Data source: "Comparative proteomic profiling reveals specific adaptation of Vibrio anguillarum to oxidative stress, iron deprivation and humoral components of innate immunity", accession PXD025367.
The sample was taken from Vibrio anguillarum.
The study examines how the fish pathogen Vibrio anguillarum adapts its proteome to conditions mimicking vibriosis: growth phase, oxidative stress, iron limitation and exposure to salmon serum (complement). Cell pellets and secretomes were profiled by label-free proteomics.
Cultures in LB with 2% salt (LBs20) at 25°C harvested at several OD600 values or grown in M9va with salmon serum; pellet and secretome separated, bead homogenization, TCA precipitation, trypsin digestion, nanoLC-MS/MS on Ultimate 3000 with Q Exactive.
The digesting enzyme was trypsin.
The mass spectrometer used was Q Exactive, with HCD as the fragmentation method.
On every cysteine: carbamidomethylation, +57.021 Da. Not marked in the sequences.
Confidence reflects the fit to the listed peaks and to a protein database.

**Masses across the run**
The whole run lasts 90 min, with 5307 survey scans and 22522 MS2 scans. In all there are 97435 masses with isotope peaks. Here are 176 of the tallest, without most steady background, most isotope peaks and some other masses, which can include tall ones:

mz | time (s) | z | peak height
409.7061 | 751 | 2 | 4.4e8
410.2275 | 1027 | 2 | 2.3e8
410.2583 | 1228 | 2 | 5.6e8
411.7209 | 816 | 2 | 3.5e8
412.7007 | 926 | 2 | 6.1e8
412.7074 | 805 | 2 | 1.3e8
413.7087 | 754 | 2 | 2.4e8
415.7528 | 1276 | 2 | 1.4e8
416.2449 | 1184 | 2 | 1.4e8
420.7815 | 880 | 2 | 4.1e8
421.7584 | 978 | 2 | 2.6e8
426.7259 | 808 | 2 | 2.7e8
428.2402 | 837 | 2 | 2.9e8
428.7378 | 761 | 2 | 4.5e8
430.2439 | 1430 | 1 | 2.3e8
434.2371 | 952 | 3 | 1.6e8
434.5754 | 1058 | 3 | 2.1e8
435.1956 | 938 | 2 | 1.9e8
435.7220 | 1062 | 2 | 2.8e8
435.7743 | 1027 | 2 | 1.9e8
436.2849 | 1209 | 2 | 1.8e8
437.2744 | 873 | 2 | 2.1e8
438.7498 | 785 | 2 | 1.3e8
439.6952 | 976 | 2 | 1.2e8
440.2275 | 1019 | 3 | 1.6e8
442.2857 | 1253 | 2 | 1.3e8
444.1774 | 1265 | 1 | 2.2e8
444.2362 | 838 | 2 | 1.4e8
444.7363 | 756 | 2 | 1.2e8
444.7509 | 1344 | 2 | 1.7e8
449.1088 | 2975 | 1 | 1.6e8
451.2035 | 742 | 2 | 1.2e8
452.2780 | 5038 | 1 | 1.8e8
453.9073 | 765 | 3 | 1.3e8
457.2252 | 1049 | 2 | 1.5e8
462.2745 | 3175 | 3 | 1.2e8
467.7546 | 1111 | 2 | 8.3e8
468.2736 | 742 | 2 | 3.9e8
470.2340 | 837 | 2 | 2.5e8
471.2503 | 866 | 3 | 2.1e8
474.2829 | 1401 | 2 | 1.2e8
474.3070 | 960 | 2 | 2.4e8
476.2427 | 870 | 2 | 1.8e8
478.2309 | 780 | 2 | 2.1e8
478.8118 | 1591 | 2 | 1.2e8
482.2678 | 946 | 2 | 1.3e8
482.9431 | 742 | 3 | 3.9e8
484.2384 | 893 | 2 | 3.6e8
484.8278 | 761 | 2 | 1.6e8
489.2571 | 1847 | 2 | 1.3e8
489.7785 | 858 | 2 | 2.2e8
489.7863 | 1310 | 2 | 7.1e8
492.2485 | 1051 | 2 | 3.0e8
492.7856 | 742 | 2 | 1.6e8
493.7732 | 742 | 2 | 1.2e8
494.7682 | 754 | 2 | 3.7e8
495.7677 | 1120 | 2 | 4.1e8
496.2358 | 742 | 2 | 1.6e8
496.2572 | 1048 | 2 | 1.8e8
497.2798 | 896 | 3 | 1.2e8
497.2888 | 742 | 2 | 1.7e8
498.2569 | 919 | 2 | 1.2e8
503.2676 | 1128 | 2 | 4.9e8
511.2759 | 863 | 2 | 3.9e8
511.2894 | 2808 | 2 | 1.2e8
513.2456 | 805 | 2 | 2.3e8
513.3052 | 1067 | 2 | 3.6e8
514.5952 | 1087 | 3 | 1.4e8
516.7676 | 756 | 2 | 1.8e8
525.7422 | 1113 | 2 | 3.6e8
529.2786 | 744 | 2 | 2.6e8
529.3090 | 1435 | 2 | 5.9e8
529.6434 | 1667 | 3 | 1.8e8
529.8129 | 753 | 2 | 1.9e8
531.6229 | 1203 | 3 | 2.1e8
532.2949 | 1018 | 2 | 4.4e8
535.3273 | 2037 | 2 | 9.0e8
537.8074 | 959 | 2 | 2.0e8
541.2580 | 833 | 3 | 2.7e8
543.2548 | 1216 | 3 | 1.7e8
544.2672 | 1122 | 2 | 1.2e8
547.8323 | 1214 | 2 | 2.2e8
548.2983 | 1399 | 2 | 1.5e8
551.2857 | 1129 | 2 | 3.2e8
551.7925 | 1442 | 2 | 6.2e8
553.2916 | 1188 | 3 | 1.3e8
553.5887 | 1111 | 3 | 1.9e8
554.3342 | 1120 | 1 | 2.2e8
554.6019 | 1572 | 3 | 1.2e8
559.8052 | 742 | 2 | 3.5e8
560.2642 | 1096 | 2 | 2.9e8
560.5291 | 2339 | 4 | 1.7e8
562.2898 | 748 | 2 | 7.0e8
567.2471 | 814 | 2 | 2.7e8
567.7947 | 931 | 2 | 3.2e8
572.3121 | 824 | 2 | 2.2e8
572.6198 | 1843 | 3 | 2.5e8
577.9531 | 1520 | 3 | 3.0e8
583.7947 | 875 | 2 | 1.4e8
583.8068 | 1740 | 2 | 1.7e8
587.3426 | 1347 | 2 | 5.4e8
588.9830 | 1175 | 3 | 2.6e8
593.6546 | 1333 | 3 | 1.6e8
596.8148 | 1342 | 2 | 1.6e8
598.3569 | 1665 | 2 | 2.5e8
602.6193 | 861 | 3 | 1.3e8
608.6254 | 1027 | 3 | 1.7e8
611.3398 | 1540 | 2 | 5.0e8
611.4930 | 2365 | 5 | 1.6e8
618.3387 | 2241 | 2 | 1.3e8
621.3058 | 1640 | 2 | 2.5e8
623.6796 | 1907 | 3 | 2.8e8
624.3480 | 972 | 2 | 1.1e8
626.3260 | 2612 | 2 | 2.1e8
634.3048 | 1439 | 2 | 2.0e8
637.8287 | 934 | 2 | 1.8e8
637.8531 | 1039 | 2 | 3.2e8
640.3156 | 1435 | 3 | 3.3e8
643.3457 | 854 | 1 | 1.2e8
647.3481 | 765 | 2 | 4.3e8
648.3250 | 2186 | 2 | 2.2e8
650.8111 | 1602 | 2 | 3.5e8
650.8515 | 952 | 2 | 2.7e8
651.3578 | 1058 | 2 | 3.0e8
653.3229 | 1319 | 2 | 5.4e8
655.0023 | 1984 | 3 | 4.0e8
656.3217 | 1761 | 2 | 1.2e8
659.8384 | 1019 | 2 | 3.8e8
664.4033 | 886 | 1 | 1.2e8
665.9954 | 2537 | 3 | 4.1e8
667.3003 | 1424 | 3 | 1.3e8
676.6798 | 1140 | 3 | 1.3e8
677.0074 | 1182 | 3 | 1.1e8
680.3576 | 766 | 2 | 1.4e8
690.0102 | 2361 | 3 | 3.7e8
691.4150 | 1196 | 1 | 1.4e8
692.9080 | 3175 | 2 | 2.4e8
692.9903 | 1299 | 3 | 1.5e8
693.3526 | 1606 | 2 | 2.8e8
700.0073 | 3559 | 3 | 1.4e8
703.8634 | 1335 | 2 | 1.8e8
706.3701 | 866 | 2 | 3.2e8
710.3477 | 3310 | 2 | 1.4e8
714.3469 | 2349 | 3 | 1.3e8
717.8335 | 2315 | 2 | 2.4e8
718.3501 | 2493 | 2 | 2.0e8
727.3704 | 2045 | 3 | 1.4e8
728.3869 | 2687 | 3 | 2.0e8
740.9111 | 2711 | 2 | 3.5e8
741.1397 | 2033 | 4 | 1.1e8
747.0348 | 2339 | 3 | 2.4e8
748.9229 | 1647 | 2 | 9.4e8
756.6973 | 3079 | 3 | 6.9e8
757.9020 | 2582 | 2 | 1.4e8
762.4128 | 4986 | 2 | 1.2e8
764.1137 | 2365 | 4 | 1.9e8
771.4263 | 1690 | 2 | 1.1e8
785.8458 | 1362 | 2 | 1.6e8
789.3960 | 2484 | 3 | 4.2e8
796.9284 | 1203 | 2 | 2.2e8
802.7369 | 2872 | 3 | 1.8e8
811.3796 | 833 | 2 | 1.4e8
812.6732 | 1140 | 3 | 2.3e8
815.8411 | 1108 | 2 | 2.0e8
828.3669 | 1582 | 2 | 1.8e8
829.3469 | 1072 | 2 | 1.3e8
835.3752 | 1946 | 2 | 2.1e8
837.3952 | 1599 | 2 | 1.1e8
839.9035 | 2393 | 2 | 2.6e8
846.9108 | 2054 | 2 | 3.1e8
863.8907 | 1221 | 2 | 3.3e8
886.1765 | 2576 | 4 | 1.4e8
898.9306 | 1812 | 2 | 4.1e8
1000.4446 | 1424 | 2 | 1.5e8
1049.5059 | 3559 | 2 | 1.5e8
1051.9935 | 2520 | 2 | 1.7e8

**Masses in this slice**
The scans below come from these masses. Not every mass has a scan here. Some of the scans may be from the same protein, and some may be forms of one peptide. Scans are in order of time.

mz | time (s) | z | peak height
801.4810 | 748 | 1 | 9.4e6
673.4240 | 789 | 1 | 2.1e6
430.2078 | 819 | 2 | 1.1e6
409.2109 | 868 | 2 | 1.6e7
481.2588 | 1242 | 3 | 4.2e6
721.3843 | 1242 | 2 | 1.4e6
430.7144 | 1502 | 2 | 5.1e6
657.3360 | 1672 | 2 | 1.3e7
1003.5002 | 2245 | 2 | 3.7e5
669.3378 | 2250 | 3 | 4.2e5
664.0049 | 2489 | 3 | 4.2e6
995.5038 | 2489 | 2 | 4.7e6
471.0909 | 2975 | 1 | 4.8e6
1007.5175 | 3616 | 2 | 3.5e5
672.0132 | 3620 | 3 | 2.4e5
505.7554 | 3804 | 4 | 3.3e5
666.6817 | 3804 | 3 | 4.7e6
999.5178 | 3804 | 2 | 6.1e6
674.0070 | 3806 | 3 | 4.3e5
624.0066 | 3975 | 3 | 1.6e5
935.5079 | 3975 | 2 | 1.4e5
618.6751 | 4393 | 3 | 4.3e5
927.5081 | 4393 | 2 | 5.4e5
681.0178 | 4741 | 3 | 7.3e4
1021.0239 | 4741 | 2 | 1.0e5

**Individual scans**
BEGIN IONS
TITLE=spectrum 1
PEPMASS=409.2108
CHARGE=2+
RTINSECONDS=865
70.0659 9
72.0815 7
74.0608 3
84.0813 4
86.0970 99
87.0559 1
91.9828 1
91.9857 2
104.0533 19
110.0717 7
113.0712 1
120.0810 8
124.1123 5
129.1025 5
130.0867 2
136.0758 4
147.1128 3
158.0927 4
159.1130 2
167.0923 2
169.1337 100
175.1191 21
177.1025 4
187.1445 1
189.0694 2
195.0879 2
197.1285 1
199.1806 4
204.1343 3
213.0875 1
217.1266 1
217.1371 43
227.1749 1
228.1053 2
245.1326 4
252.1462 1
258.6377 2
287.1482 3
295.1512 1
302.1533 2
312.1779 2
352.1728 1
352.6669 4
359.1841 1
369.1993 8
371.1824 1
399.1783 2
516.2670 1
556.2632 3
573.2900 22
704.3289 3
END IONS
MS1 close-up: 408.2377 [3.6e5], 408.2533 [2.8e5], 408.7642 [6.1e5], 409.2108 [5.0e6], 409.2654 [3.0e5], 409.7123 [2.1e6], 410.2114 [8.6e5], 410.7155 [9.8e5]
Proposed sequence: LMGFGHR
Probability correct: 99%
Source protein: Citrate synthase (EAY07_04315, A0AAW4ACJ3)
Identified fragments:
Imm-L/I: 86.0970
Imm-M: 104.0533
Imm-H: 110.0717
Imm-F: 120.0810
y1-17: 158.0927
int(GH-28): 167.0923
y1: 175.1191
int(MG): 189.0694
int(GH): 195.0879
a2: 217.1371
b2: 245.1326
y4^2: 258.6377
y5^2: 287.1482
y2-17: 295.1512
b3: 302.1533
y2: 312.1779
y3-17: 352.1728
y6^2: 352.6669
y3: 369.1993
int(GFGH): 399.1783
y4: 516.2670
y5-17: 556.2632
y5: 573.2900
y6: 704.3289

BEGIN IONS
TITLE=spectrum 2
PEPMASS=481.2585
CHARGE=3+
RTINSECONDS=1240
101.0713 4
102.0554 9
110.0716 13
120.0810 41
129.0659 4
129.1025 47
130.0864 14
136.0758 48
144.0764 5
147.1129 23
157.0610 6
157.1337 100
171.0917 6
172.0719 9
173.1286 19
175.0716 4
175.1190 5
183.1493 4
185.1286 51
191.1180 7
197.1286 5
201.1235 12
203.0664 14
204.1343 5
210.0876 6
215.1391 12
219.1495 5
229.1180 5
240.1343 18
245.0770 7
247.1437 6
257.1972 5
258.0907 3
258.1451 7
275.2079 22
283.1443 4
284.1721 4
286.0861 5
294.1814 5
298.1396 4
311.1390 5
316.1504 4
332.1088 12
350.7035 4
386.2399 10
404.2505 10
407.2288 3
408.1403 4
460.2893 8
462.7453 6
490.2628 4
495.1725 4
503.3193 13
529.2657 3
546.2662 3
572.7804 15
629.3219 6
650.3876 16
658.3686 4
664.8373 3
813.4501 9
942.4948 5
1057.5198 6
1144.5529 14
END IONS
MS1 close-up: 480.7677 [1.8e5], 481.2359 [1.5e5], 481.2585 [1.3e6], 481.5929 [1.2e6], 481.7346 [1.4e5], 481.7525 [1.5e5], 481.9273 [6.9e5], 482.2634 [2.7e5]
Proposed sequence: IALSDEYFVEKK
Probability correct: 99%
Source protein: Citrate synthase (EAY07_04315, A0AAW4ACJ3)
Identified fragments:
Imm-E: 102.0554
Imm-F: 120.0810
y1-18: 129.1025
y1-17: 130.0864
Imm-Y: 136.0758
y1: 147.1129
a2: 157.1337
int(LS-28): 173.1286
int(SD-28): 175.0716
b2: 185.1286
int(LS): 201.1235
int(SD): 203.0664
int(FV-28): 219.1495
int(VE): 229.1180
int(EK-18): 240.1343
int(DE): 245.0770
int(FV): 247.1437
y2-18: 257.1972
int(EK): 258.1451
y2: 275.2079
int(YF-28): 283.1443
int(LSD-18): 298.1396
int(YF): 311.1390
int(LSD): 316.1504
int(SDE): 332.1088
y3-18: 386.2399
y3: 404.2505
y6^2: 407.2288
int(DEY): 408.1403
y7-18^2: 462.7453
int(SDEY): 495.1725
y4: 503.3193
y8^2: 529.2657
y9^2: 572.7804
y5: 650.3876
y11^2: 664.8373
y6: 813.4501
y7: 942.4948
y8: 1057.5198
y9: 1144.5529

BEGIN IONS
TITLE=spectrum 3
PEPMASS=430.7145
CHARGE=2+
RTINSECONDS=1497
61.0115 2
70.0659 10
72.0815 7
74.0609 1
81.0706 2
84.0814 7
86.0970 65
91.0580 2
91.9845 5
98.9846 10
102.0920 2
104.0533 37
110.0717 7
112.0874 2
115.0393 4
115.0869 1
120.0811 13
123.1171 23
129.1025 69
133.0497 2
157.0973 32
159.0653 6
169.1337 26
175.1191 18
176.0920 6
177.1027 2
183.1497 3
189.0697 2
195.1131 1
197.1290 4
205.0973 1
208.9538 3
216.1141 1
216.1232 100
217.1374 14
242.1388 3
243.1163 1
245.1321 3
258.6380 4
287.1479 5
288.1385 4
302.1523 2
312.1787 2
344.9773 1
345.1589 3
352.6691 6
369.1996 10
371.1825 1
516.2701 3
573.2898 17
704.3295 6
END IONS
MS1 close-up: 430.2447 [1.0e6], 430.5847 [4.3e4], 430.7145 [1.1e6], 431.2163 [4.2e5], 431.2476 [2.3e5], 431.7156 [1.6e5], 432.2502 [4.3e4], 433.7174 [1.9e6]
Compared with scan 1, the neutral mass is about 43.01 Da heavier. Recurring here: scan 1's y2, y3, y4, y4^2, y5, y5^2, y6 and y6^2. Shifted by that mass: that scan's b2 to 288.1385, b3 to 345.1589.
Proposed sequence: [Carbamyl]-LMGFGHR
Probability correct: 85%
Source protein: Citrate synthase (EAY07_04315, A0AAW4ACJ3)
Identified fragments:
Imm-L/I: 86.0970
Imm-M: 104.0533
Imm-H: 110.0717
Imm-R-17: 112.0874
Imm-F: 120.0811
a1: 129.1025
b1: 157.0973
y1: 175.1191
int(GF-28): 177.1027
int(MG): 189.0697
int(GF): 205.0973
y4^2: 258.6380
y5^2: 287.1479
b2: 288.1385
y2: 312.1787
b3: 345.1589
y6^2: 352.6691
y3: 369.1996
y4: 516.2701
y5: 573.2898
y6: 704.3295

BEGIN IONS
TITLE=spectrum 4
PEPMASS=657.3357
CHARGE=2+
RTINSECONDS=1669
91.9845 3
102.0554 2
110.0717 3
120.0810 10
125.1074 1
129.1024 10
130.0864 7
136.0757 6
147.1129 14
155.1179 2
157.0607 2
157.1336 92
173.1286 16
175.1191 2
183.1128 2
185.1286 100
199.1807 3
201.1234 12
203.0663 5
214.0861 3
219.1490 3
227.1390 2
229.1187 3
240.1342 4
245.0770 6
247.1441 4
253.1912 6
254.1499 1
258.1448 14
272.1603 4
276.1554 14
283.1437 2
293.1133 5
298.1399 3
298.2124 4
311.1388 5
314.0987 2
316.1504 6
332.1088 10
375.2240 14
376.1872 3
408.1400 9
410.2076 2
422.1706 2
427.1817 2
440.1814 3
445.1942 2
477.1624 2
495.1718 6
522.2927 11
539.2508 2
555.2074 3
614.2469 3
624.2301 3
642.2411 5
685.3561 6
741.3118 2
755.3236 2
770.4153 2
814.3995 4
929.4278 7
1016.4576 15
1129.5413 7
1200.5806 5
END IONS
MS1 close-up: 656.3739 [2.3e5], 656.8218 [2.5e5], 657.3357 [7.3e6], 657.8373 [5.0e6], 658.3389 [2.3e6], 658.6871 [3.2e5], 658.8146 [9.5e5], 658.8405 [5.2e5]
Relative to scan 2, the neutral mass is about 128.10 Da lighter. Shared peaks include scan 2's b2 and y1. Shifted by that mass: that scan's y3 to 276.1554 (y2 here), y4 to 375.2240 (y3 here), y5 to 522.2927 (y4 here), y6 to 685.3561 (y5 here), y7 to 814.3995 (y6 here).
Proposed sequence: IALSDEYFVEK
Probability correct: 99%
Source protein: Citrate synthase (EAY07_04315, A0AAW4ACJ3)
Identified fragments:
Imm-E: 102.0554
Imm-F: 120.0810
y1-18: 129.1024
y1-17: 130.0864
Imm-Y: 136.0757
y1: 147.1129
a2: 157.1336
int(LS-28): 173.1286
int(LS-18): 183.1128
b2: 185.1286
int(LS): 201.1234
int(SD): 203.0663
int(FV-28): 219.1490
int(VE): 229.1187
int(DE): 245.0770
int(FV): 247.1441
int(ALS-18): 254.1499
y2-18: 258.1448
int(ALS): 272.1603
y2: 276.1554
int(YF-28): 283.1437
int(EY): 293.1133
int(LSD-18): 298.1399
b3: 298.2124
int(YF): 311.1388
int(SDE-18): 314.0987
int(LSD): 316.1504
int(SDE): 332.1088
y3: 375.2240
int(FVE): 376.1872
int(DEY): 408.1400
int(YFV): 410.2076
int(EYF-18): 422.1706
int(EYF): 440.1814
int(LSDE): 445.1942
int(SDEY): 495.1718
y4: 522.2927
int(EYFV): 539.2508
int(DEYF): 555.2074
y5: 685.3561
y6: 814.3995
y7: 929.4278
y8: 1016.4576
y9: 1129.5413
y10: 1200.5806

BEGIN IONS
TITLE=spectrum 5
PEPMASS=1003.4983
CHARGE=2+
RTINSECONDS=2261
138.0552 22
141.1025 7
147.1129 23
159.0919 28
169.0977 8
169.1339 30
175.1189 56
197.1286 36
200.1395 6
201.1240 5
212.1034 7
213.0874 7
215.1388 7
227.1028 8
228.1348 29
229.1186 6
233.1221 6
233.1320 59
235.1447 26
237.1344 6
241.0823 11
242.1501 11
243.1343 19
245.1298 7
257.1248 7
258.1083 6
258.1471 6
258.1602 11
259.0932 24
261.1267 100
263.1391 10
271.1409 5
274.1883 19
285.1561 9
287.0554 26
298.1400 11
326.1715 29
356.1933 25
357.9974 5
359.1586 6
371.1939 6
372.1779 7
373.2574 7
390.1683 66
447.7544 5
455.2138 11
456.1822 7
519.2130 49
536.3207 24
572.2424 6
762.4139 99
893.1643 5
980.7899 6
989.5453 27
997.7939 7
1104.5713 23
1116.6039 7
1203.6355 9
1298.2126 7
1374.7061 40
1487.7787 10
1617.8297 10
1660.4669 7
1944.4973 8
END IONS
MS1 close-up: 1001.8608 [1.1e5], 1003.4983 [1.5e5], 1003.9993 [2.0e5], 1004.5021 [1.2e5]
Proposed sequence: M[Oxidation]LEEIGNVDNIPEYVVR
Probability correct: 99%
Source protein: Citrate synthase (EAY07_04315, A0AAW4ACJ3)
Identified fragments:
y1: 175.1189
b2-64: 197.1286
int(NI-28): 200.1395
int(LE-28): 215.1388
int(PE): 227.1028
int(NI): 228.1348
a2: 233.1320
int(YV-28): 235.1447
int(EE-18): 241.0823
int(LE): 243.1343
int(EE): 259.0932
b2: 261.1267
int(YV): 263.1391
int(GNV): 271.1409
y2: 274.1883
int(IGN): 285.1561
b3-64: 326.1715
int(LEE): 372.1779
y3: 373.2574
b3: 390.1683
b4-64: 455.2138
b4: 519.2130
y4: 536.3207
y6: 762.4139
y8: 989.5453
y9: 1104.5713
y10: 1203.6355
y12: 1374.7061
y13: 1487.7787

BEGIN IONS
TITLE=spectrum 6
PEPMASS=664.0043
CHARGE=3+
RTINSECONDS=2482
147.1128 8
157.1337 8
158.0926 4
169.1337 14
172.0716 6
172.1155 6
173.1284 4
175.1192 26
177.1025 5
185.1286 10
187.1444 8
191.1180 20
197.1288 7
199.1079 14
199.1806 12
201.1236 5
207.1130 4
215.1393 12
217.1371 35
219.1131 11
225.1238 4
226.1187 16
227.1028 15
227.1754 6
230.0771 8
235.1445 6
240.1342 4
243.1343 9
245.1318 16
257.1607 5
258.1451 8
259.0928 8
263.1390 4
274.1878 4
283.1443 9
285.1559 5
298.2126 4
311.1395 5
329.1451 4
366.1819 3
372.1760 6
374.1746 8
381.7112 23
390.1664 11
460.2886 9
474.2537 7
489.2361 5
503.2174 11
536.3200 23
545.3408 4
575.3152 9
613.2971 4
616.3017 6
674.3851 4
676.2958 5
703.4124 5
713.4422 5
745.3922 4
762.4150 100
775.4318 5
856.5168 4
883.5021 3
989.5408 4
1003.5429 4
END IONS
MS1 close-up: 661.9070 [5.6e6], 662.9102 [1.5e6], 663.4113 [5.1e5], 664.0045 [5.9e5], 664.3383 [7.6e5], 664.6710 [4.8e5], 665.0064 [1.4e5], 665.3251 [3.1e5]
Relative to scan 5, the neutral mass is about 15.99 Da lighter. Shared peaks include scan 5's y1, y2, y4, y6 and y8. Moved by the same mass: scan 5's b2 to 245.1318, b3 to 374.1746, b4 to 503.2174.
Proposed sequence: MLEEIGNVDNIPEYVVR
Probability correct: 99%
Source protein: Citrate synthase (EAY07_04315, A0AAW4ACJ3)
Identified fragments:
y1-17: 158.0926
int(GN): 172.0716
y1: 175.1192
int(PE-28): 199.1079
int(LE-28): 215.1393
a2: 217.1371
int(LE-18): 225.1238
int(PE): 227.1028
int(DN): 230.0771
int(YV-28): 235.1445
int(LE): 243.1343
b2: 245.1318
y2-17: 257.1607
int(EE): 259.0928
int(YV): 263.1390
y2: 274.1878
int(IGN): 285.1559
int(NVD): 329.1451
int(LEE): 372.1760
b3: 374.1746
y6^2: 381.7112
int(PEY): 390.1664
int(PEYV): 489.2361
b4: 503.2174
y4: 536.3200
b5: 616.3017
y6-17: 745.3922
y6: 762.4150
y8: 989.5408

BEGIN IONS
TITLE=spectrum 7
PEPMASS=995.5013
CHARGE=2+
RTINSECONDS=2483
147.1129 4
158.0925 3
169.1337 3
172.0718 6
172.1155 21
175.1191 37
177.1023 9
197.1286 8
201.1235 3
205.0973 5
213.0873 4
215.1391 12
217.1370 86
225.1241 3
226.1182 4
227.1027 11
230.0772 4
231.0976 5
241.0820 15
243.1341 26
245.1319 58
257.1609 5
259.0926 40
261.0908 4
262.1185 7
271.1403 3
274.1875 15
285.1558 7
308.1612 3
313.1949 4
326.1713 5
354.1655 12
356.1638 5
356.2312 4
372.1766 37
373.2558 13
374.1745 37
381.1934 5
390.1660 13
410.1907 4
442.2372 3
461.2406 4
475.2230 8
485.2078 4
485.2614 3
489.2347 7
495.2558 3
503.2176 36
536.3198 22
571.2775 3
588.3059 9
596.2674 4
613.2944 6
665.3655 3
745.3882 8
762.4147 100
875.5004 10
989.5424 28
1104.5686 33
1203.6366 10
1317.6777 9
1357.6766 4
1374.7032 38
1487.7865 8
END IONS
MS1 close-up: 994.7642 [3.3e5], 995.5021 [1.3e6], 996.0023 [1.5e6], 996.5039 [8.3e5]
Same neutral mass as scan 6, in a different charge state and at about the same time. The peaks in common include scan 6's b2, b3, b4, y1, y2, y4, y6 and y8.
Proposed sequence: MLEEIGNVDNIPEYVVR
Probability correct: 99%
Source protein: Citrate synthase (EAY07_04315, A0AAW4ACJ3)
Identified fragments:
y1-17: 158.0925
int(GN): 172.0718
y1: 175.1191
int(LE-28): 215.1391
a2: 217.1370
int(LE-18): 225.1241
int(PE): 227.1027
int(DN): 230.0772
int(EE-28): 231.0976
int(EE-18): 241.0820
int(LE): 243.1341
b2: 245.1319
y2-17: 257.1609
int(EE): 259.0926
int(GNV): 271.1403
y2: 274.1875
int(IGN): 285.1558
int(LEE-18): 354.1655
b3-18: 356.1638
y3-17: 356.2312
int(LEE): 372.1766
y3: 373.2558
b3: 374.1745
int(PEY): 390.1660
a4: 475.2230
b4-18: 485.2078
int(LEEI): 485.2614
int(PEYV): 489.2347
b4: 503.2176
y4: 536.3198
int(PEYVV): 588.3059
y5: 665.3655
y6-17: 745.3882
y6: 762.4147
y7: 875.5004
y8: 989.5424
y9: 1104.5686
y10: 1203.6366
y11: 1317.6777
y12-17: 1357.6766
y12: 1374.7032
y13: 1487.7865

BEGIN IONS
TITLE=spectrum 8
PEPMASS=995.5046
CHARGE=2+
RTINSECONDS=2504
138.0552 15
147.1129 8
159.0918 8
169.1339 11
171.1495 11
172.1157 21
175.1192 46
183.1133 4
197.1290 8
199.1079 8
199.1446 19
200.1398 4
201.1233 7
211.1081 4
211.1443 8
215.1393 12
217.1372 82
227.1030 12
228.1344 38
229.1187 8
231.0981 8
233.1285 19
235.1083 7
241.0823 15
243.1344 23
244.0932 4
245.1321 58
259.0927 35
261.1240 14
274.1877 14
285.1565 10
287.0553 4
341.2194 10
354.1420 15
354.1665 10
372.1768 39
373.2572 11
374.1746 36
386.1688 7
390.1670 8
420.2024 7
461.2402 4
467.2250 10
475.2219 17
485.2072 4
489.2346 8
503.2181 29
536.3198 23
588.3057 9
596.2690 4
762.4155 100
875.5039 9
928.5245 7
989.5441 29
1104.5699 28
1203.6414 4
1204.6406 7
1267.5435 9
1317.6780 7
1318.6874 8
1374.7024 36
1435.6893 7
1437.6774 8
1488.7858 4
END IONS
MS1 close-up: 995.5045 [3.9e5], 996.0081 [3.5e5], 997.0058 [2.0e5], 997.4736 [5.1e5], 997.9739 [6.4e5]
Same neutral mass as scan 6, in a different charge state and at about the same time. The peaks in common include scan 6's b2, b3, b4, y1, y2, y4, y6 and y8.
Proposed sequence: MLEEIGNVDNIPEYVVR
Probability correct: 99%
Source protein: Citrate synthase (EAY07_04315, A0AAW4ACJ3)
Identified fragments:
int(VV-28): 171.1495
y1: 175.1192
int(PE-28): 199.1079
int(VV): 199.1446
int(NI-28): 200.1398
int(IP): 211.1443
int(LE-28): 215.1393
a2: 217.1372
int(PE): 227.1030
int(NI): 228.1344
int(EE-28): 231.0981
int(EE-18): 241.0823
int(LE): 243.1344
b2: 245.1321
int(EE): 259.0927
y2: 274.1877
int(IGN): 285.1565
int(LEE-18): 354.1665
int(LEE): 372.1768
y3: 373.2572
b3: 374.1746
int(GNVD): 386.1688
int(PEY): 390.1670
a4: 475.2219
b4-18: 485.2072
int(PEYV): 489.2346
b4: 503.2181
y4: 536.3198
int(PEYVV): 588.3057
y6: 762.4155
y7: 875.5039
y8: 989.5441
y9: 1104.5699
y10: 1203.6414
y11: 1317.6780
y11 13C: 1318.6874
y12: 1374.7024

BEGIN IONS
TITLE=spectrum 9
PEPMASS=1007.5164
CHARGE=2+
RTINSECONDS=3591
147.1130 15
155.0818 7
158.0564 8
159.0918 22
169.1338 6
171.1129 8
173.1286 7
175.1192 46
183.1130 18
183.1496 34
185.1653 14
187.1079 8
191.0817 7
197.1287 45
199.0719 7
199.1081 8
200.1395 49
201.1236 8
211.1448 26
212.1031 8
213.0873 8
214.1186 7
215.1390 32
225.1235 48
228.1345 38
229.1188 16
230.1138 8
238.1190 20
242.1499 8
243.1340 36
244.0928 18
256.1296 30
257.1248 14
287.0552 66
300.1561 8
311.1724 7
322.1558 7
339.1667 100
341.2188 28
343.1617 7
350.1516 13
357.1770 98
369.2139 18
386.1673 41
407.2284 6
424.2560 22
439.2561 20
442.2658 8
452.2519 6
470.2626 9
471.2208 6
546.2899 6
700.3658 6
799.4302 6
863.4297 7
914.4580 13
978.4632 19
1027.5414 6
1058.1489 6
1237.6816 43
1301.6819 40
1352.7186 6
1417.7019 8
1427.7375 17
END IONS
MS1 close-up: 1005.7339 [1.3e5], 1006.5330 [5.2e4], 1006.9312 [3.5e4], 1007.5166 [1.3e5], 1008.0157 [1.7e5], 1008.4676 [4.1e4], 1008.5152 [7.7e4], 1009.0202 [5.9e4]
Proposed sequence: ELNIQDPLLDVAM[Oxidation]ELER
Probability correct: 99%
Source protein: Citrate synthase (EAY07_04315, A0AAW4ACJ3)
Identified fragments:
y1: 175.1192
a2: 215.1390
b2-18: 225.1235
b2: 243.1340
b3-18: 339.1667
int(LNI): 341.2188
b3: 357.1770
int(DPLL): 439.2561
a4: 442.2658
b4-18: 452.2519
b4: 470.2626
int(NIQD): 471.2208
y4: 546.2899
y6-64: 700.3658
y7-64: 799.4302
y7: 863.4297
y8-64: 914.4580
y8: 978.4632
y9-64: 1027.5414
y11-64: 1237.6816
y11: 1301.6819

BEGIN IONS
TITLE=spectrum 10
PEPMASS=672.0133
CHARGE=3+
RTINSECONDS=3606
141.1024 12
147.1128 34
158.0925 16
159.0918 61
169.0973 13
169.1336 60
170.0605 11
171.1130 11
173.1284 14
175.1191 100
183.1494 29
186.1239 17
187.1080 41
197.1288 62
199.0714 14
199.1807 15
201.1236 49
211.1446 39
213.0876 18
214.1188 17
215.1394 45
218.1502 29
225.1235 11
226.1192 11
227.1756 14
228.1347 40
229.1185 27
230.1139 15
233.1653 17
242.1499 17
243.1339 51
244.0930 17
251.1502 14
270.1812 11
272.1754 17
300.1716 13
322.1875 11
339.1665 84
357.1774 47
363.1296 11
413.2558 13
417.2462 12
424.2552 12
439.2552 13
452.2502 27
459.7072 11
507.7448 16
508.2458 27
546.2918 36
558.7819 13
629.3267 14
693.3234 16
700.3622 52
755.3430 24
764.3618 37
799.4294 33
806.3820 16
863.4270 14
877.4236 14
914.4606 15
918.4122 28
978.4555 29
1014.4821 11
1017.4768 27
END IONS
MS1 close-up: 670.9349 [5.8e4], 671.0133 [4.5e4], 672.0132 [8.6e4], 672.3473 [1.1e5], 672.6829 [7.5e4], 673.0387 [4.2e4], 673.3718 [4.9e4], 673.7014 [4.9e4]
Same neutral mass as scan 9, at another charge and at about the same time. Shared peaks include that scan's b2, b3, y1, y4, y7 and y8.
Proposed sequence: ELNIQDPLLDVAM[Oxidation]ELER
Probability correct: 99%
Source protein: Citrate synthase (EAY07_04315, A0AAW4ACJ3)
Identified fragments:
y1-17: 158.0925
y1: 175.1191
a2: 215.1394
b2-18: 225.1235
b2: 243.1339
b3-18: 339.1665
b3: 357.1774
y3: 417.2462
int(DPLL): 439.2552
b4-18: 452.2502
y4: 546.2918
y5-64: 629.3267
y5: 693.3234
y6-64: 700.3622
y6: 764.3618
y7-64: 799.4294
y7: 863.4270
y8-64: 914.4606
y8: 978.4555

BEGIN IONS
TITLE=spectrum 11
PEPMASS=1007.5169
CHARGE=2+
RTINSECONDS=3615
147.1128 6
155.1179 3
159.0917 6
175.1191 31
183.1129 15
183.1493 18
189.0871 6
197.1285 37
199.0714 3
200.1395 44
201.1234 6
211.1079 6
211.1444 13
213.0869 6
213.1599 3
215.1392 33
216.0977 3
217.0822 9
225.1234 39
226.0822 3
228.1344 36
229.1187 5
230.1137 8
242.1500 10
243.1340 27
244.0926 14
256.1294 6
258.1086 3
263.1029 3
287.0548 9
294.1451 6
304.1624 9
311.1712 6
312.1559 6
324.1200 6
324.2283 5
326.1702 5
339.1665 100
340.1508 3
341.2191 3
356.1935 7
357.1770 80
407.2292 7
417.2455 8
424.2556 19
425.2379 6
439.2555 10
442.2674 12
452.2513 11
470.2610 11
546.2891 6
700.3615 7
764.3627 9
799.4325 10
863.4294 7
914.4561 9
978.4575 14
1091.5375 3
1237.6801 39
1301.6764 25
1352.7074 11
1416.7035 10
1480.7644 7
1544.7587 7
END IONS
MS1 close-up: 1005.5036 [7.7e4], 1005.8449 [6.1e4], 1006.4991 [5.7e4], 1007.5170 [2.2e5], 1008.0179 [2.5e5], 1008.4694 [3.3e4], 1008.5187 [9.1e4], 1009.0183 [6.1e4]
The same precursor as scan 9 and at about the same time. The peaks in common include scan 9's b2, b3, b4, y1, y4, y7, y8 and y11.
Proposed sequence: ELNIQDPLLDVAM[Oxidation]ELER
Probability correct: 99%
Source protein: Citrate synthase (EAY07_04315, A0AAW4ACJ3)
Identified fragments:
y1: 175.1191
int(PL-28): 183.1493
int(LN-28): 200.1395
int(LD-28): 201.1234
int(PL): 211.1444
int(DP): 213.0869
a2: 215.1392
int(QD-28): 216.0977
b2-18: 225.1234
int(LN): 228.1344
int(LD): 229.1187
int(IQ): 242.1500
b2: 243.1340
int(QD): 244.0926
y2: 304.1624
int(PLL): 324.2283
int(DPL): 326.1702
b3-18: 339.1665
b3-17: 340.1508
int(LNI): 341.2191
int(NIQ): 356.1935
b3: 357.1770
y3: 417.2455
int(DPLL): 439.2555
a4: 442.2674
b4-18: 452.2513
b4: 470.2610
y4: 546.2891
y6-64: 700.3615
y6: 764.3627
y7-64: 799.4325
y7: 863.4294
y8-64: 914.4561
y8: 978.4575
y9: 1091.5375
y11-64: 1237.6801
y11: 1301.6764
y12-64: 1352.7074
y12: 1416.7035
y13-64: 1480.7644
y13: 1544.7587

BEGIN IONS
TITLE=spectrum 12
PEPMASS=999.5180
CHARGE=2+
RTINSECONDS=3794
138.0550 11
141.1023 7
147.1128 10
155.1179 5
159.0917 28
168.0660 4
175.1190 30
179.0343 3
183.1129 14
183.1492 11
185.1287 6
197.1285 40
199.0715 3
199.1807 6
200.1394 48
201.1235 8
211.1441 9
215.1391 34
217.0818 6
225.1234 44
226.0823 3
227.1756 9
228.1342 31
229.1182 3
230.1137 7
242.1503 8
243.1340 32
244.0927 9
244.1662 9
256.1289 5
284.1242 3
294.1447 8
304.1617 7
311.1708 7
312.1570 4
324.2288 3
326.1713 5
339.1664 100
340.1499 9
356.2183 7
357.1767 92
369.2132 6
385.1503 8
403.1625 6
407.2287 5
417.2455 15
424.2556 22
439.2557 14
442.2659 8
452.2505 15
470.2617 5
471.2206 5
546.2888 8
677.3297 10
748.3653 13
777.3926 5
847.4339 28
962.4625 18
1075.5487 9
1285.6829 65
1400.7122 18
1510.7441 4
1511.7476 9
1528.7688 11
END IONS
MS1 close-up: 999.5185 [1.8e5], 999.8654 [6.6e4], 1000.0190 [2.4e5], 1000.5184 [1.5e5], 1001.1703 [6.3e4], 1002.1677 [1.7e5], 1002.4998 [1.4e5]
Relative to scan 10, the neutral mass is about 16.00 Da lighter. Shared peaks include scan 10's b2, b3, y1, y3 and y4. Moved by the same mass: scan 10's y5 to 677.3297, y6 to 748.3653, y7 to 847.4339, y8 to 962.4625.
Proposed sequence: ELNIQDPLLDVAMELER
Probability correct: 99%
Source protein: Citrate synthase (EAY07_04315, A0AAW4ACJ3)
Identified fragments:
y1: 175.1190
int(PL-28): 183.1492
int(LL-28): 199.1807
int(LN-28): 200.1394
int(LD-28): 201.1235
int(PL): 211.1441
a2: 215.1391
b2-18: 225.1234
int(LL): 227.1756
int(LN): 228.1342
int(LD): 229.1182
int(IQ): 242.1503
b2: 243.1340
int(QD): 244.0927
y2: 304.1617
int(PLL): 324.2288
int(DPL): 326.1713
b3-18: 339.1664
b3-17: 340.1499
b3: 357.1767
y3: 417.2455
int(DPLL): 439.2557
a4: 442.2659
b4-18: 452.2505
b4: 470.2617
int(NIQD): 471.2206
y4: 546.2888
y5: 677.3297
y6: 748.3653
y7: 847.4339
y8: 962.4625
y9: 1075.5487
y11: 1285.6829
y12: 1400.7122
y13-17: 1511.7476
y13: 1528.7688

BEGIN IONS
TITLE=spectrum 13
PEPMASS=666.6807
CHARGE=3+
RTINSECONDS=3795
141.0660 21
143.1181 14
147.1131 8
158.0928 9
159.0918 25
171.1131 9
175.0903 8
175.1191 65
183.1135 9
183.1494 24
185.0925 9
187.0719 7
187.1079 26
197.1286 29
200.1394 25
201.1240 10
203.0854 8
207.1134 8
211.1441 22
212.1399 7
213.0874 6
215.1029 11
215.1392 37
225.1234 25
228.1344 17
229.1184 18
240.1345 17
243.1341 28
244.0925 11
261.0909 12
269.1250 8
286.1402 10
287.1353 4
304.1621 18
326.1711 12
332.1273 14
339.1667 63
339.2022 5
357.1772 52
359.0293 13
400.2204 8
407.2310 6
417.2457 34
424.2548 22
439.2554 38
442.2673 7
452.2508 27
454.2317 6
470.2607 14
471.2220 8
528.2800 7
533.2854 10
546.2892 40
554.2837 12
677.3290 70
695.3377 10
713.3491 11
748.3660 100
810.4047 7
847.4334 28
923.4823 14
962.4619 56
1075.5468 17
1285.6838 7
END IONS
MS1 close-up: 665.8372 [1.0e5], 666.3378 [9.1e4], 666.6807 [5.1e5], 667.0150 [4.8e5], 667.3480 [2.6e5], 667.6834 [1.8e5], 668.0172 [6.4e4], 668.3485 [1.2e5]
The same neutral mass as scan 12, in a different charge state and at about the same time. Shared peaks include that scan's y3, y4, y5, y6, y7, y8, y9 and y11.
Proposed sequence: ELNIQDPLLDVAMELER
Probability correct: 99%
Source protein: Citrate synthase (EAY07_04315, A0AAW4ACJ3)
Identified fragments:
int(VA-28): 143.1181
y1-17: 158.0928
int(VA): 171.1131
int(AM-28): 175.0903
y1: 175.1191
int(PL-28): 183.1494
int(DP-28): 185.0925
int(DV-28): 187.1079
int(LN-28): 200.1394
int(LD-28): 201.1240
int(AM): 203.0854
int(PL): 211.1441
int(DP): 213.0874
int(DV): 215.1029
a2: 215.1392
b2-18: 225.1234
int(LN): 228.1344
int(LD): 229.1184
b2: 243.1341
int(QD): 244.0925
int(ME): 261.0909
int(DVA): 286.1402
y2-17: 287.1353
y2: 304.1621
int(DPL): 326.1711
int(AME): 332.1273
y5^2: 339.1667
b3: 357.1772
y3-17: 400.2204
y3: 417.2457
int(DPLL): 439.2554
a4: 442.2673
b4-18: 452.2508
int(IQDP): 454.2317
b4: 470.2607
int(NIQD): 471.2220
y4-18: 528.2800
y4: 546.2892
y5: 677.3290
b6-18: 695.3377
b6: 713.3491
y6: 748.3660
b7: 810.4047
y7: 847.4334
b8: 923.4823
y8: 962.4619
y9: 1075.5468
y11: 1285.6838

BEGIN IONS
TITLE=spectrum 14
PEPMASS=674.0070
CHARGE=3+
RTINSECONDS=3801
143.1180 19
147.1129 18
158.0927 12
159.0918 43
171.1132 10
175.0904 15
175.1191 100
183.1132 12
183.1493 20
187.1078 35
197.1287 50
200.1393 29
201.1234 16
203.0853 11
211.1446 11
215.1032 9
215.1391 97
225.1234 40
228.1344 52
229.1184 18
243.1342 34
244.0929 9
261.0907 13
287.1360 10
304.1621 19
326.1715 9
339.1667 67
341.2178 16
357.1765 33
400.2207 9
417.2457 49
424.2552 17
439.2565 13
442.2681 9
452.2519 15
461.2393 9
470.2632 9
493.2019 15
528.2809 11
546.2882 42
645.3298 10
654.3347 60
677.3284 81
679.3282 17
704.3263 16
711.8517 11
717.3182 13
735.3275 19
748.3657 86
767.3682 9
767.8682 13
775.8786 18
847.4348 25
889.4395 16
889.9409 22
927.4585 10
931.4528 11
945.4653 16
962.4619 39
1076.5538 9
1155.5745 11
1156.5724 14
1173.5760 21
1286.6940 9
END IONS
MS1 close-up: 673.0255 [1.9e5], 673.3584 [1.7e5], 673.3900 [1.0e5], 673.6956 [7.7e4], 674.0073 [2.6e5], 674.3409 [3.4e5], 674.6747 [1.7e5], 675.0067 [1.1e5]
Compared with scan 12, the neutral mass is about 21.98 Da heavier. The peaks in common include scan 12's y1, y2, y3, y4, y5, y6, y7 and y8.
Proposed sequence: ELNIQDPLLDVAMELER + a sodium ion in place of a proton (+21.982 Da) (site open)
Probability correct: 90%
Source protein: Citrate synthase (EAY07_04315, A0AAW4ACJ3)
Identified fragments:
int(VA-28): 143.1180
y1-17: 158.0927
int(VA): 171.1132
int(AM-28): 175.0904
y1: 175.1191
int(PL-28): 183.1493
int(DV-28): 187.1078
int(LN-28): 200.1393
int(LD-28): 201.1234
int(AM): 203.0853
int(PL): 211.1446
int(DV): 215.1032
a2: 215.1391
b2-18: 225.1234
int(LN): 228.1344
int(LD): 229.1184
b2: 243.1342
int(ME): 261.0907
y2-17: 287.1360
y2: 304.1621
y5^2: 339.1667
int(LNI): 341.2178
b3: 357.1765
y3-17: 400.2207
y3: 417.2457
int(PLLD): 439.2565
a4: 442.2681
b4-18: 452.2519
int(D[Cation:Na]PLL): 461.2393
b4: 470.2632
int(NIQD[Cation:Na]): 493.2019
y4-18: 528.2809
y4: 546.2882
y5: 677.3284
y12^2: 711.8517
b6-18: 717.3182
b6: 735.3275
y6: 748.3657
y13-17^2: 767.3682
y13-17^2 13C: 767.8682
y13^2: 775.8786
y7: 847.4348
y15^2: 889.4395
y15^2 13C: 889.9409
b8-18: 927.4585
b8: 945.4653
y8: 962.4619
b10-18: 1155.5745
b10-18 13C: 1156.5724
b10: 1173.5760

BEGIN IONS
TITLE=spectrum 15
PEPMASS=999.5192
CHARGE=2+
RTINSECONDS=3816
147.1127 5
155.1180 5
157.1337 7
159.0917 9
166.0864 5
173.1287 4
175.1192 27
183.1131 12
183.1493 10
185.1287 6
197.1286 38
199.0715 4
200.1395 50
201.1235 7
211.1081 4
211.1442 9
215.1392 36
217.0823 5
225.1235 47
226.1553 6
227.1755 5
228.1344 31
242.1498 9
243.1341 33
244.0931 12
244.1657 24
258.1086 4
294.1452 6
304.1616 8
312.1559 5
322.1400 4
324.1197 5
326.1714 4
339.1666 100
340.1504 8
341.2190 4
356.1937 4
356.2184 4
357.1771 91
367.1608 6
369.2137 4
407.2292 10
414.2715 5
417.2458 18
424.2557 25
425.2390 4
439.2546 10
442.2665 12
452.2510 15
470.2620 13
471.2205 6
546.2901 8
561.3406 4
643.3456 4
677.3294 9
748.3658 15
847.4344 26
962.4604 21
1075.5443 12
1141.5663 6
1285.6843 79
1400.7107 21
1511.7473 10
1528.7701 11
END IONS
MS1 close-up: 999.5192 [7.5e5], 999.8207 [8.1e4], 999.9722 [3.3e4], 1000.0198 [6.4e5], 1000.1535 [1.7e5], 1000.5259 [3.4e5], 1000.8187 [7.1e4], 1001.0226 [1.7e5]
Same precursor as scan 12 and at about the same time. Recurring here: scan 12's y5, y6, y7, y8, y9, y11, y12 and y13.
Proposed sequence: ELNIQDPLLDVAMELER
Probability correct: 99%
Source protein: Citrate synthase (EAY07_04315, A0AAW4ACJ3)
Identified fragments:
y1: 175.1192
int(PL-28): 183.1493
int(LN-28): 200.1395
int(PL): 211.1442
a2: 215.1392
b2-18: 225.1235
int(LL): 227.1755
int(LN): 228.1344
int(IQ): 242.1498
b2: 243.1341
int(QD): 244.0931
y2: 304.1616
int(DPL): 326.1714
b3-18: 339.1666
b3-17: 340.1504
int(LNI): 341.2190
int(NIQ): 356.1937
b3: 357.1771
y3: 417.2458
int(DPLL): 439.2546
a4: 442.2665
b4-18: 452.2510
b4: 470.2620
int(NIQD): 471.2205
y4: 546.2901
y11^2: 643.3456
y5: 677.3294
y6: 748.3658
y7: 847.4344
y8: 962.4604
y9: 1075.5443
y11: 1285.6843
y12: 1400.7107
y13-17: 1511.7473
y13: 1528.7701

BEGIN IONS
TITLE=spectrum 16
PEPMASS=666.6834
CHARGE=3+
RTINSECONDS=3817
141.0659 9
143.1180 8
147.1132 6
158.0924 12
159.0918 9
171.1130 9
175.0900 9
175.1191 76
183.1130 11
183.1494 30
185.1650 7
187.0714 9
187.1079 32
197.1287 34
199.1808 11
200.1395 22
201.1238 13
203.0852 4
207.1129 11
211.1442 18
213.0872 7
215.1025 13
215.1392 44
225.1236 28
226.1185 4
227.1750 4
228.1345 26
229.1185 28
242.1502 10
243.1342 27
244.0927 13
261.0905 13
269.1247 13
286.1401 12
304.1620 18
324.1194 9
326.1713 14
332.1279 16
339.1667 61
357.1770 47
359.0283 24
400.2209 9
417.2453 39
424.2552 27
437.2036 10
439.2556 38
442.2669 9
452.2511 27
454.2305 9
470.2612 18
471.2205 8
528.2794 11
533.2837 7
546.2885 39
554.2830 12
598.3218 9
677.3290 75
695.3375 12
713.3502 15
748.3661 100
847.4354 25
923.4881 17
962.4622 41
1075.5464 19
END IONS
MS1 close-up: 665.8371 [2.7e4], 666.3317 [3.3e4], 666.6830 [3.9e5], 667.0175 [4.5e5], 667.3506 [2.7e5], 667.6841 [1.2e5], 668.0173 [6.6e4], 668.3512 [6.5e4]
Same neutral mass as scan 15, in a different charge state and at about the same time. The peaks in common include scan 15's y2, y3, y4, y5, y6, y7, y8 and y9.
Proposed sequence: ELNIQDPLLDVAMELER
Probability correct: 99%
Source protein: Citrate synthase (EAY07_04315, A0AAW4ACJ3)
Identified fragments:
int(VA-28): 143.1180
y1-17: 158.0924
int(VA): 171.1130
int(AM-28): 175.0900
y1: 175.1191
int(PL-28): 183.1494
int(DV-28): 187.1079
int(LL-28): 199.1808
int(LN-28): 200.1395
int(LD-28): 201.1238
int(AM): 203.0852
int(PL): 211.1442
int(DP): 213.0872
int(DV): 215.1025
a2: 215.1392
b2-18: 225.1236
int(LL): 227.1750
int(LN): 228.1345
int(LD): 229.1185
int(IQ): 242.1502
b2: 243.1342
int(QD): 244.0927
int(ME): 261.0905
int(DVA): 286.1401
y2: 304.1620
int(DPL): 326.1713
int(AME): 332.1279
y5^2: 339.1667
b3: 357.1770
y3-17: 400.2209
y3: 417.2453
int(DPLL): 439.2556
a4: 442.2669
b4-18: 452.2511
int(IQDP): 454.2305
b4: 470.2612
int(NIQD): 471.2205
y4-18: 528.2794
y4: 546.2885
b5: 598.3218
y5: 677.3290
b6-18: 695.3375
b6: 713.3502
y6: 748.3661
y7: 847.4354
b8: 923.4881
y8: 962.4622
y9: 1075.5464

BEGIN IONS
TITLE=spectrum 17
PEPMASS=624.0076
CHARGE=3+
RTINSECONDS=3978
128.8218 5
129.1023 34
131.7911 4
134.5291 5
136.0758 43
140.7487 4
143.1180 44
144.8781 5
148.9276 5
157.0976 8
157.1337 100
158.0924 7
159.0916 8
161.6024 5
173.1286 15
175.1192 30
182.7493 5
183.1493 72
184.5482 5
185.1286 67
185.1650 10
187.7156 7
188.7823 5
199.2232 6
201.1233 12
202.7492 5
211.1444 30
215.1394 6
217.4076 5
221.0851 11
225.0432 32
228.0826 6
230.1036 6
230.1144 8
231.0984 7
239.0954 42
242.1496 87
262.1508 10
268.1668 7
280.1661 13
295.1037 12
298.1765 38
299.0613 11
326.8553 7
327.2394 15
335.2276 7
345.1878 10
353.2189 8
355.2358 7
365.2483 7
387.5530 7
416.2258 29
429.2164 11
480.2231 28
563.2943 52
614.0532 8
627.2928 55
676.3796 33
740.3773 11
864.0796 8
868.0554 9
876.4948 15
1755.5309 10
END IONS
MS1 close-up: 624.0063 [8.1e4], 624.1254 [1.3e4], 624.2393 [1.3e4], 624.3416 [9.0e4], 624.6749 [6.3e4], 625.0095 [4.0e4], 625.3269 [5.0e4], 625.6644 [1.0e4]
Proposed sequence: AIGIPISMFTVIFAM[Oxidation]SR
Probability correct: 99%
Source protein: Citrate synthase (EAY07_04315, A0AAW4ACJ3)
Identified fragments:
a2: 157.1337
y1-17: 158.0924
y1: 175.1192
b2: 185.1286
b3: 242.1496
y2: 262.1508
int(GIP): 268.1668
int(PIS-18): 280.1661
int(PIS): 298.1765
a4: 327.2394
y3-64: 345.1878
b4: 355.2358
y4-64: 416.2258
int(PISM): 429.2164
y4: 480.2231
y5-64: 563.2943
y5: 627.2928
y6-64: 676.3796
y6: 740.3773
y8-64: 876.4948

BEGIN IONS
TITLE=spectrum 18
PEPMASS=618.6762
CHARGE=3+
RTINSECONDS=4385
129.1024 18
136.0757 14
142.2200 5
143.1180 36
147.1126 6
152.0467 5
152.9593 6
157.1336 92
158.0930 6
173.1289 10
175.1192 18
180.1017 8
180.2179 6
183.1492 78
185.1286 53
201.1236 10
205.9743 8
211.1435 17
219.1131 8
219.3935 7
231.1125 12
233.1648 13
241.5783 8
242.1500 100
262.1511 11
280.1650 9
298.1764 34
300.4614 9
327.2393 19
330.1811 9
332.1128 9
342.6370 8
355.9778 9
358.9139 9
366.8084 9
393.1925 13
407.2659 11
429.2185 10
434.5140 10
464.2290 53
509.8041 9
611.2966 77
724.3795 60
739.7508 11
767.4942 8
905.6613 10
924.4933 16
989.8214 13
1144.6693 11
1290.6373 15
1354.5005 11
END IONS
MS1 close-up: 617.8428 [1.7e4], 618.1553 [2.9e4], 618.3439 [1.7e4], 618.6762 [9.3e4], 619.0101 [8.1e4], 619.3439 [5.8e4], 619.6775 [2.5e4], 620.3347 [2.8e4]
Relative to scan 17, this peptide measures about 15.99 Da lighter. The peaks in common include that scan's b2, b3, y1 and y2. Moved by the same mass: scan 17's y4 to 464.2290, y5 to 611.2966, y6 to 724.3795.
Proposed sequence: AIGIPISMFTVIFAMSR
Probability correct: 99%
Source protein: Citrate synthase (EAY07_04315, A0AAW4ACJ3)
Identified fragments:
a2: 157.1336
y1-17: 158.0930
int(IS-28): 173.1289
y1: 175.1192
int(IP-28): 183.1492
b2: 185.1286
int(IS): 201.1236
int(IP): 211.1435
int(FA): 219.1131
b3: 242.1500
y2: 262.1511
int(PIS-18): 280.1650
int(PIS): 298.1764
y3: 393.1925
int(PISM): 429.2185
y4: 464.2290
y5: 611.2966
y6: 724.3795
y8: 924.4933

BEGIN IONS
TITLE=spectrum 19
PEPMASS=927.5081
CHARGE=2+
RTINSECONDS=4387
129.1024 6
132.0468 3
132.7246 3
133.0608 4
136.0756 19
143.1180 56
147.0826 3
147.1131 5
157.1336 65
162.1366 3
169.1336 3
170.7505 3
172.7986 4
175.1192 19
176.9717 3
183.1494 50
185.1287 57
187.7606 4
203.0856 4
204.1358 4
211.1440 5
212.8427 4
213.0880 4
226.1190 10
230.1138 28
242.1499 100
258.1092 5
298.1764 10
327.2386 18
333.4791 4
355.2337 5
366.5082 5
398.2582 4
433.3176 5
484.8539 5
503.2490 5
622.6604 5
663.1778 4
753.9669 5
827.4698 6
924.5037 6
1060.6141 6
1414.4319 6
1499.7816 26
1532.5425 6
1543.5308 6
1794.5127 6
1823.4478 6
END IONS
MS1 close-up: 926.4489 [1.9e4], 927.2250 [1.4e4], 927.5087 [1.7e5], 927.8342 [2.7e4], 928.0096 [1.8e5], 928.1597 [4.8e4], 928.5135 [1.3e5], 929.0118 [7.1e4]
The same neutral mass as scan 18, at another charge and at about the same time. Recurring here: scan 18's b2, b3, y1 and y8.
Proposed sequence: AIGIPISMFTVIFAMSR
Probability correct: 90%
Source protein: Citrate synthase (EAY07_04315, A0AAW4ACJ3)
Identified fragments:
a2: 157.1336
y1: 175.1192
int(IP-28): 183.1494
b2: 185.1287
int(AM): 203.0856
int(IP): 211.1440
b3: 242.1499
int(PIS): 298.1764
a4: 327.2386
b4: 355.2337
y8: 924.5037
y13: 1499.7816

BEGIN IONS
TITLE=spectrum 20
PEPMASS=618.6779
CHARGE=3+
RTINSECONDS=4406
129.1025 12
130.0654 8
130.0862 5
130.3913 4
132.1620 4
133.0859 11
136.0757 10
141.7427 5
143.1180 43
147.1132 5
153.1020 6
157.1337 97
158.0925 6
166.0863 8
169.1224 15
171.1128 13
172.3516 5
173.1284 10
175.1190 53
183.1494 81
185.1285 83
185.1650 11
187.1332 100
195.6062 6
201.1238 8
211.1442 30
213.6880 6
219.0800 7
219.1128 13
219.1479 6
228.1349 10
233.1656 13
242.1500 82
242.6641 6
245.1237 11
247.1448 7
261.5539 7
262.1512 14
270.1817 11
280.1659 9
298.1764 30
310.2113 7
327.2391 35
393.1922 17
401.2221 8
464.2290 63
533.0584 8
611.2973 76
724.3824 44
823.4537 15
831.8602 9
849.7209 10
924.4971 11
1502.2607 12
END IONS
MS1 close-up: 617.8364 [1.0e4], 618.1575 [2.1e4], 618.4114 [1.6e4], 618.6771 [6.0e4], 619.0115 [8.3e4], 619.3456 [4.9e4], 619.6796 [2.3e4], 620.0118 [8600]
Same precursor as scan 18 and at about the same time. Recurring here: scan 18's b3, y1, y2, y3, y4, y5, y6 and y8.
Proposed sequence: AIGIPISMFTVIFAMSR
Probability correct: 90%
Source protein: Citrate synthase (EAY07_04315, A0AAW4ACJ3)
Identified fragments:
int(IG-28): 143.1180
a2: 157.1337
y1-17: 158.0925
int(IG): 171.1128
int(IS-28): 173.1284
y1: 175.1190
int(IP-28): 183.1494
b2: 185.1285
int(IS): 201.1238
int(IP): 211.1442
int(SM): 219.0800
int(FA): 219.1128
b3: 242.1500
y2-17: 245.1237
y2: 262.1512
int(PIS-18): 280.1659
int(PIS): 298.1764
y3: 393.1922
y4: 464.2290
y5: 611.2973
y6: 724.3824
y7: 823.4537
y8: 924.4971

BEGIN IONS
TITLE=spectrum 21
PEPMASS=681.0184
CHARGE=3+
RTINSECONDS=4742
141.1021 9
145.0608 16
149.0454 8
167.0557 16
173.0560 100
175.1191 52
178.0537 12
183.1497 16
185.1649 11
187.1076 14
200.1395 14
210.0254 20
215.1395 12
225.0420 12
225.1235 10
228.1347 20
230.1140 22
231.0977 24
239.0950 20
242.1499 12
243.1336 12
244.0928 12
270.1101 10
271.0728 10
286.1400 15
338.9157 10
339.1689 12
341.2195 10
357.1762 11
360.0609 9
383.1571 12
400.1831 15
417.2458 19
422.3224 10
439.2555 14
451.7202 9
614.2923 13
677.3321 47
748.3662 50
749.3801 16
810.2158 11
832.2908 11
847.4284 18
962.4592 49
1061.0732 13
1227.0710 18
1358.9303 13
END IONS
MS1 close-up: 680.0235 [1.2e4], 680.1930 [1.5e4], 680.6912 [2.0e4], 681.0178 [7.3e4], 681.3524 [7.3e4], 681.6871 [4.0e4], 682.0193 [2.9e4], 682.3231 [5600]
Compared with scan 16, this peptide measures about 43.01 Da heavier. Recurring here: that scan's y1, y3, y5, y5^2, y6, y7 and y8. Moved by the same mass: scan 16's b2 to 286.1400, b3 to 400.1831.
Proposed sequence: [Carbamyl]-ELNIQDPLLDVAMELER
Probability correct: 90%
Source protein: Citrate synthase (EAY07_04315, A0AAW4ACJ3)
Identified fragments:
a1: 145.0608
b1: 173.0560
y1: 175.1191
int(LN-28): 200.1395
int(EL-28): 215.1395
int(EL-18): 225.1235
int(LN): 228.1347
int(IQ): 242.1499
int(EL): 243.1336
int(QD): 244.0928
b2: 286.1400
y5^2: 339.1689
int(LNI): 341.2195
int(IQD): 357.1762
b3-17: 383.1571
b3: 400.1831
y3: 417.2458
int(DPLL): 439.2555
y5: 677.3321
y6: 748.3662
y7: 847.4284
y8: 962.4592

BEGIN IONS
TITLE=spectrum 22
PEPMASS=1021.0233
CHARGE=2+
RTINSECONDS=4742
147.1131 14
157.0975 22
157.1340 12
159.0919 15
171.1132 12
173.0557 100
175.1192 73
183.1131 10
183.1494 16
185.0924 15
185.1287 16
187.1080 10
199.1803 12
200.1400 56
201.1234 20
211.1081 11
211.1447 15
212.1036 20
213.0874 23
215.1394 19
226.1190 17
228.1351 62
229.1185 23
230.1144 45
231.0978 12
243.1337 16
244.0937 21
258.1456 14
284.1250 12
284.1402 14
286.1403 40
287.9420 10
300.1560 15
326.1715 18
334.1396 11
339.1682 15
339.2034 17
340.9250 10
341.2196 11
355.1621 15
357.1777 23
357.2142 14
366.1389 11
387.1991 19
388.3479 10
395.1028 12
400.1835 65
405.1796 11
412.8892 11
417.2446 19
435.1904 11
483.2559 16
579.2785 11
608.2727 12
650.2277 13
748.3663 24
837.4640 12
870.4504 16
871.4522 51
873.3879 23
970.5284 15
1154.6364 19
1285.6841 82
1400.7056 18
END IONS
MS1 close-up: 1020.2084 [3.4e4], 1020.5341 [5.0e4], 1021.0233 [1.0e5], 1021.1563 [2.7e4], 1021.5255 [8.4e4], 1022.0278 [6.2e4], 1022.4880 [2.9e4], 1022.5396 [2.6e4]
The same neutral mass as scan 21, in a different charge state and at about the same time. Recurring here: scan 21's b1, b2, b3, y1, y3 and y6.
Proposed sequence: [Carbamyl]-ELNIQDPLLDVAMELER
Probability correct: 90%
Source protein: Citrate synthase (EAY07_04315, A0AAW4ACJ3)
Identified fragments:
b1: 173.0557
y1: 175.1192
a2: 258.1456
b2: 286.1403
int(DPL): 326.1715
int(LNI): 341.2196
int(IQD): 357.1777
b3: 400.1835
y3: 417.2446
y6: 748.3663
y11: 1285.6841
y12: 1400.7056

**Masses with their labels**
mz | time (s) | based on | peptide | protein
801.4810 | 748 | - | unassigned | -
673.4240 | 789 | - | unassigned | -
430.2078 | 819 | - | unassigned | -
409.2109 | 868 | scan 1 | LMGFGHR | Citrate synthase (A0AAW4ACJ3)
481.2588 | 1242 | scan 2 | IALSDEYFVEKK | Citrate synthase (A0AAW4ACJ3)
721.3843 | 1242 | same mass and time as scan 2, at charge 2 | IALSDEYFVEKK | Citrate synthase (A0AAW4ACJ3)
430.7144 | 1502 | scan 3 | [Carbamyl]-LMGFGHR | Citrate synthase (A0AAW4ACJ3)
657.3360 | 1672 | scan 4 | IALSDEYFVEK | Citrate synthase (A0AAW4ACJ3)
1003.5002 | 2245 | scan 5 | M[Oxidation]LEEIGNVDNIPEYVVR | Citrate synthase (A0AAW4ACJ3)
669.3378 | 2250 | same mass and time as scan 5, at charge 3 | M[Oxidation]LEEIGNVDNIPEYVVR | Citrate synthase (A0AAW4ACJ3)
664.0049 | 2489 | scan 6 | MLEEIGNVDNIPEYVVR | Citrate synthase (A0AAW4ACJ3)
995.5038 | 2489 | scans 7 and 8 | MLEEIGNVDNIPEYVVR | Citrate synthase (A0AAW4ACJ3)
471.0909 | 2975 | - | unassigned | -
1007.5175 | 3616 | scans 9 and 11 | ELNIQDPLLDVAM[Oxidation]ELER | Citrate synthase (A0AAW4ACJ3)
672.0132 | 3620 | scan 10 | ELNIQDPLLDVAM[Oxidation]ELER | Citrate synthase (A0AAW4ACJ3)
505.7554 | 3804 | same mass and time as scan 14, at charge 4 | ELNIQDPLLDVAMELER plus a sodium ion in place of a proton (+21.982 Da), site not determined | Citrate synthase (A0AAW4ACJ3)
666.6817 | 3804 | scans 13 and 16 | ELNIQDPLLDVAMELER | Citrate synthase (A0AAW4ACJ3)
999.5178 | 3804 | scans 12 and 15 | ELNIQDPLLDVAMELER | Citrate synthase (A0AAW4ACJ3)
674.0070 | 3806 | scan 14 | ELNIQDPLLDVAMELER with a sodium ion in place of a proton (+21.982 Da) (unlocalised) | Citrate synthase (A0AAW4ACJ3)
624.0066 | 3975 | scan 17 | AIGIPISMFTVIFAM[Oxidation]SR | Citrate synthase (A0AAW4ACJ3)
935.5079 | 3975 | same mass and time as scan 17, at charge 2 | AIGIPISMFTVIFAM[Oxidation]SR | Citrate synthase (A0AAW4ACJ3)
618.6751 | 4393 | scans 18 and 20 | AIGIPISMFTVIFAMSR | Citrate synthase (A0AAW4ACJ3)
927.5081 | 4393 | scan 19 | AIGIPISMFTVIFAMSR | Citrate synthase (A0AAW4ACJ3)
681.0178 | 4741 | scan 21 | [Carbamyl]-ELNIQDPLLDVAMELER | Citrate synthase (A0AAW4ACJ3)
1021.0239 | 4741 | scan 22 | [Carbamyl]-ELNIQDPLLDVAMELER | Citrate synthase (A0AAW4ACJ3)

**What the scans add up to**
- Scans 1, 2, 3, 4, 5, 6, 7, 8, 9, 10, 11, 12, 13, 14, 15, 16, 17, 18, 19, 20, 21 and 22: 6 peptides of Citrate synthase (EAY07_04315, A0AAW4ACJ3). These scans cover residues 275-291, 301-307, 329-357 and 372-388 of its 429 residues.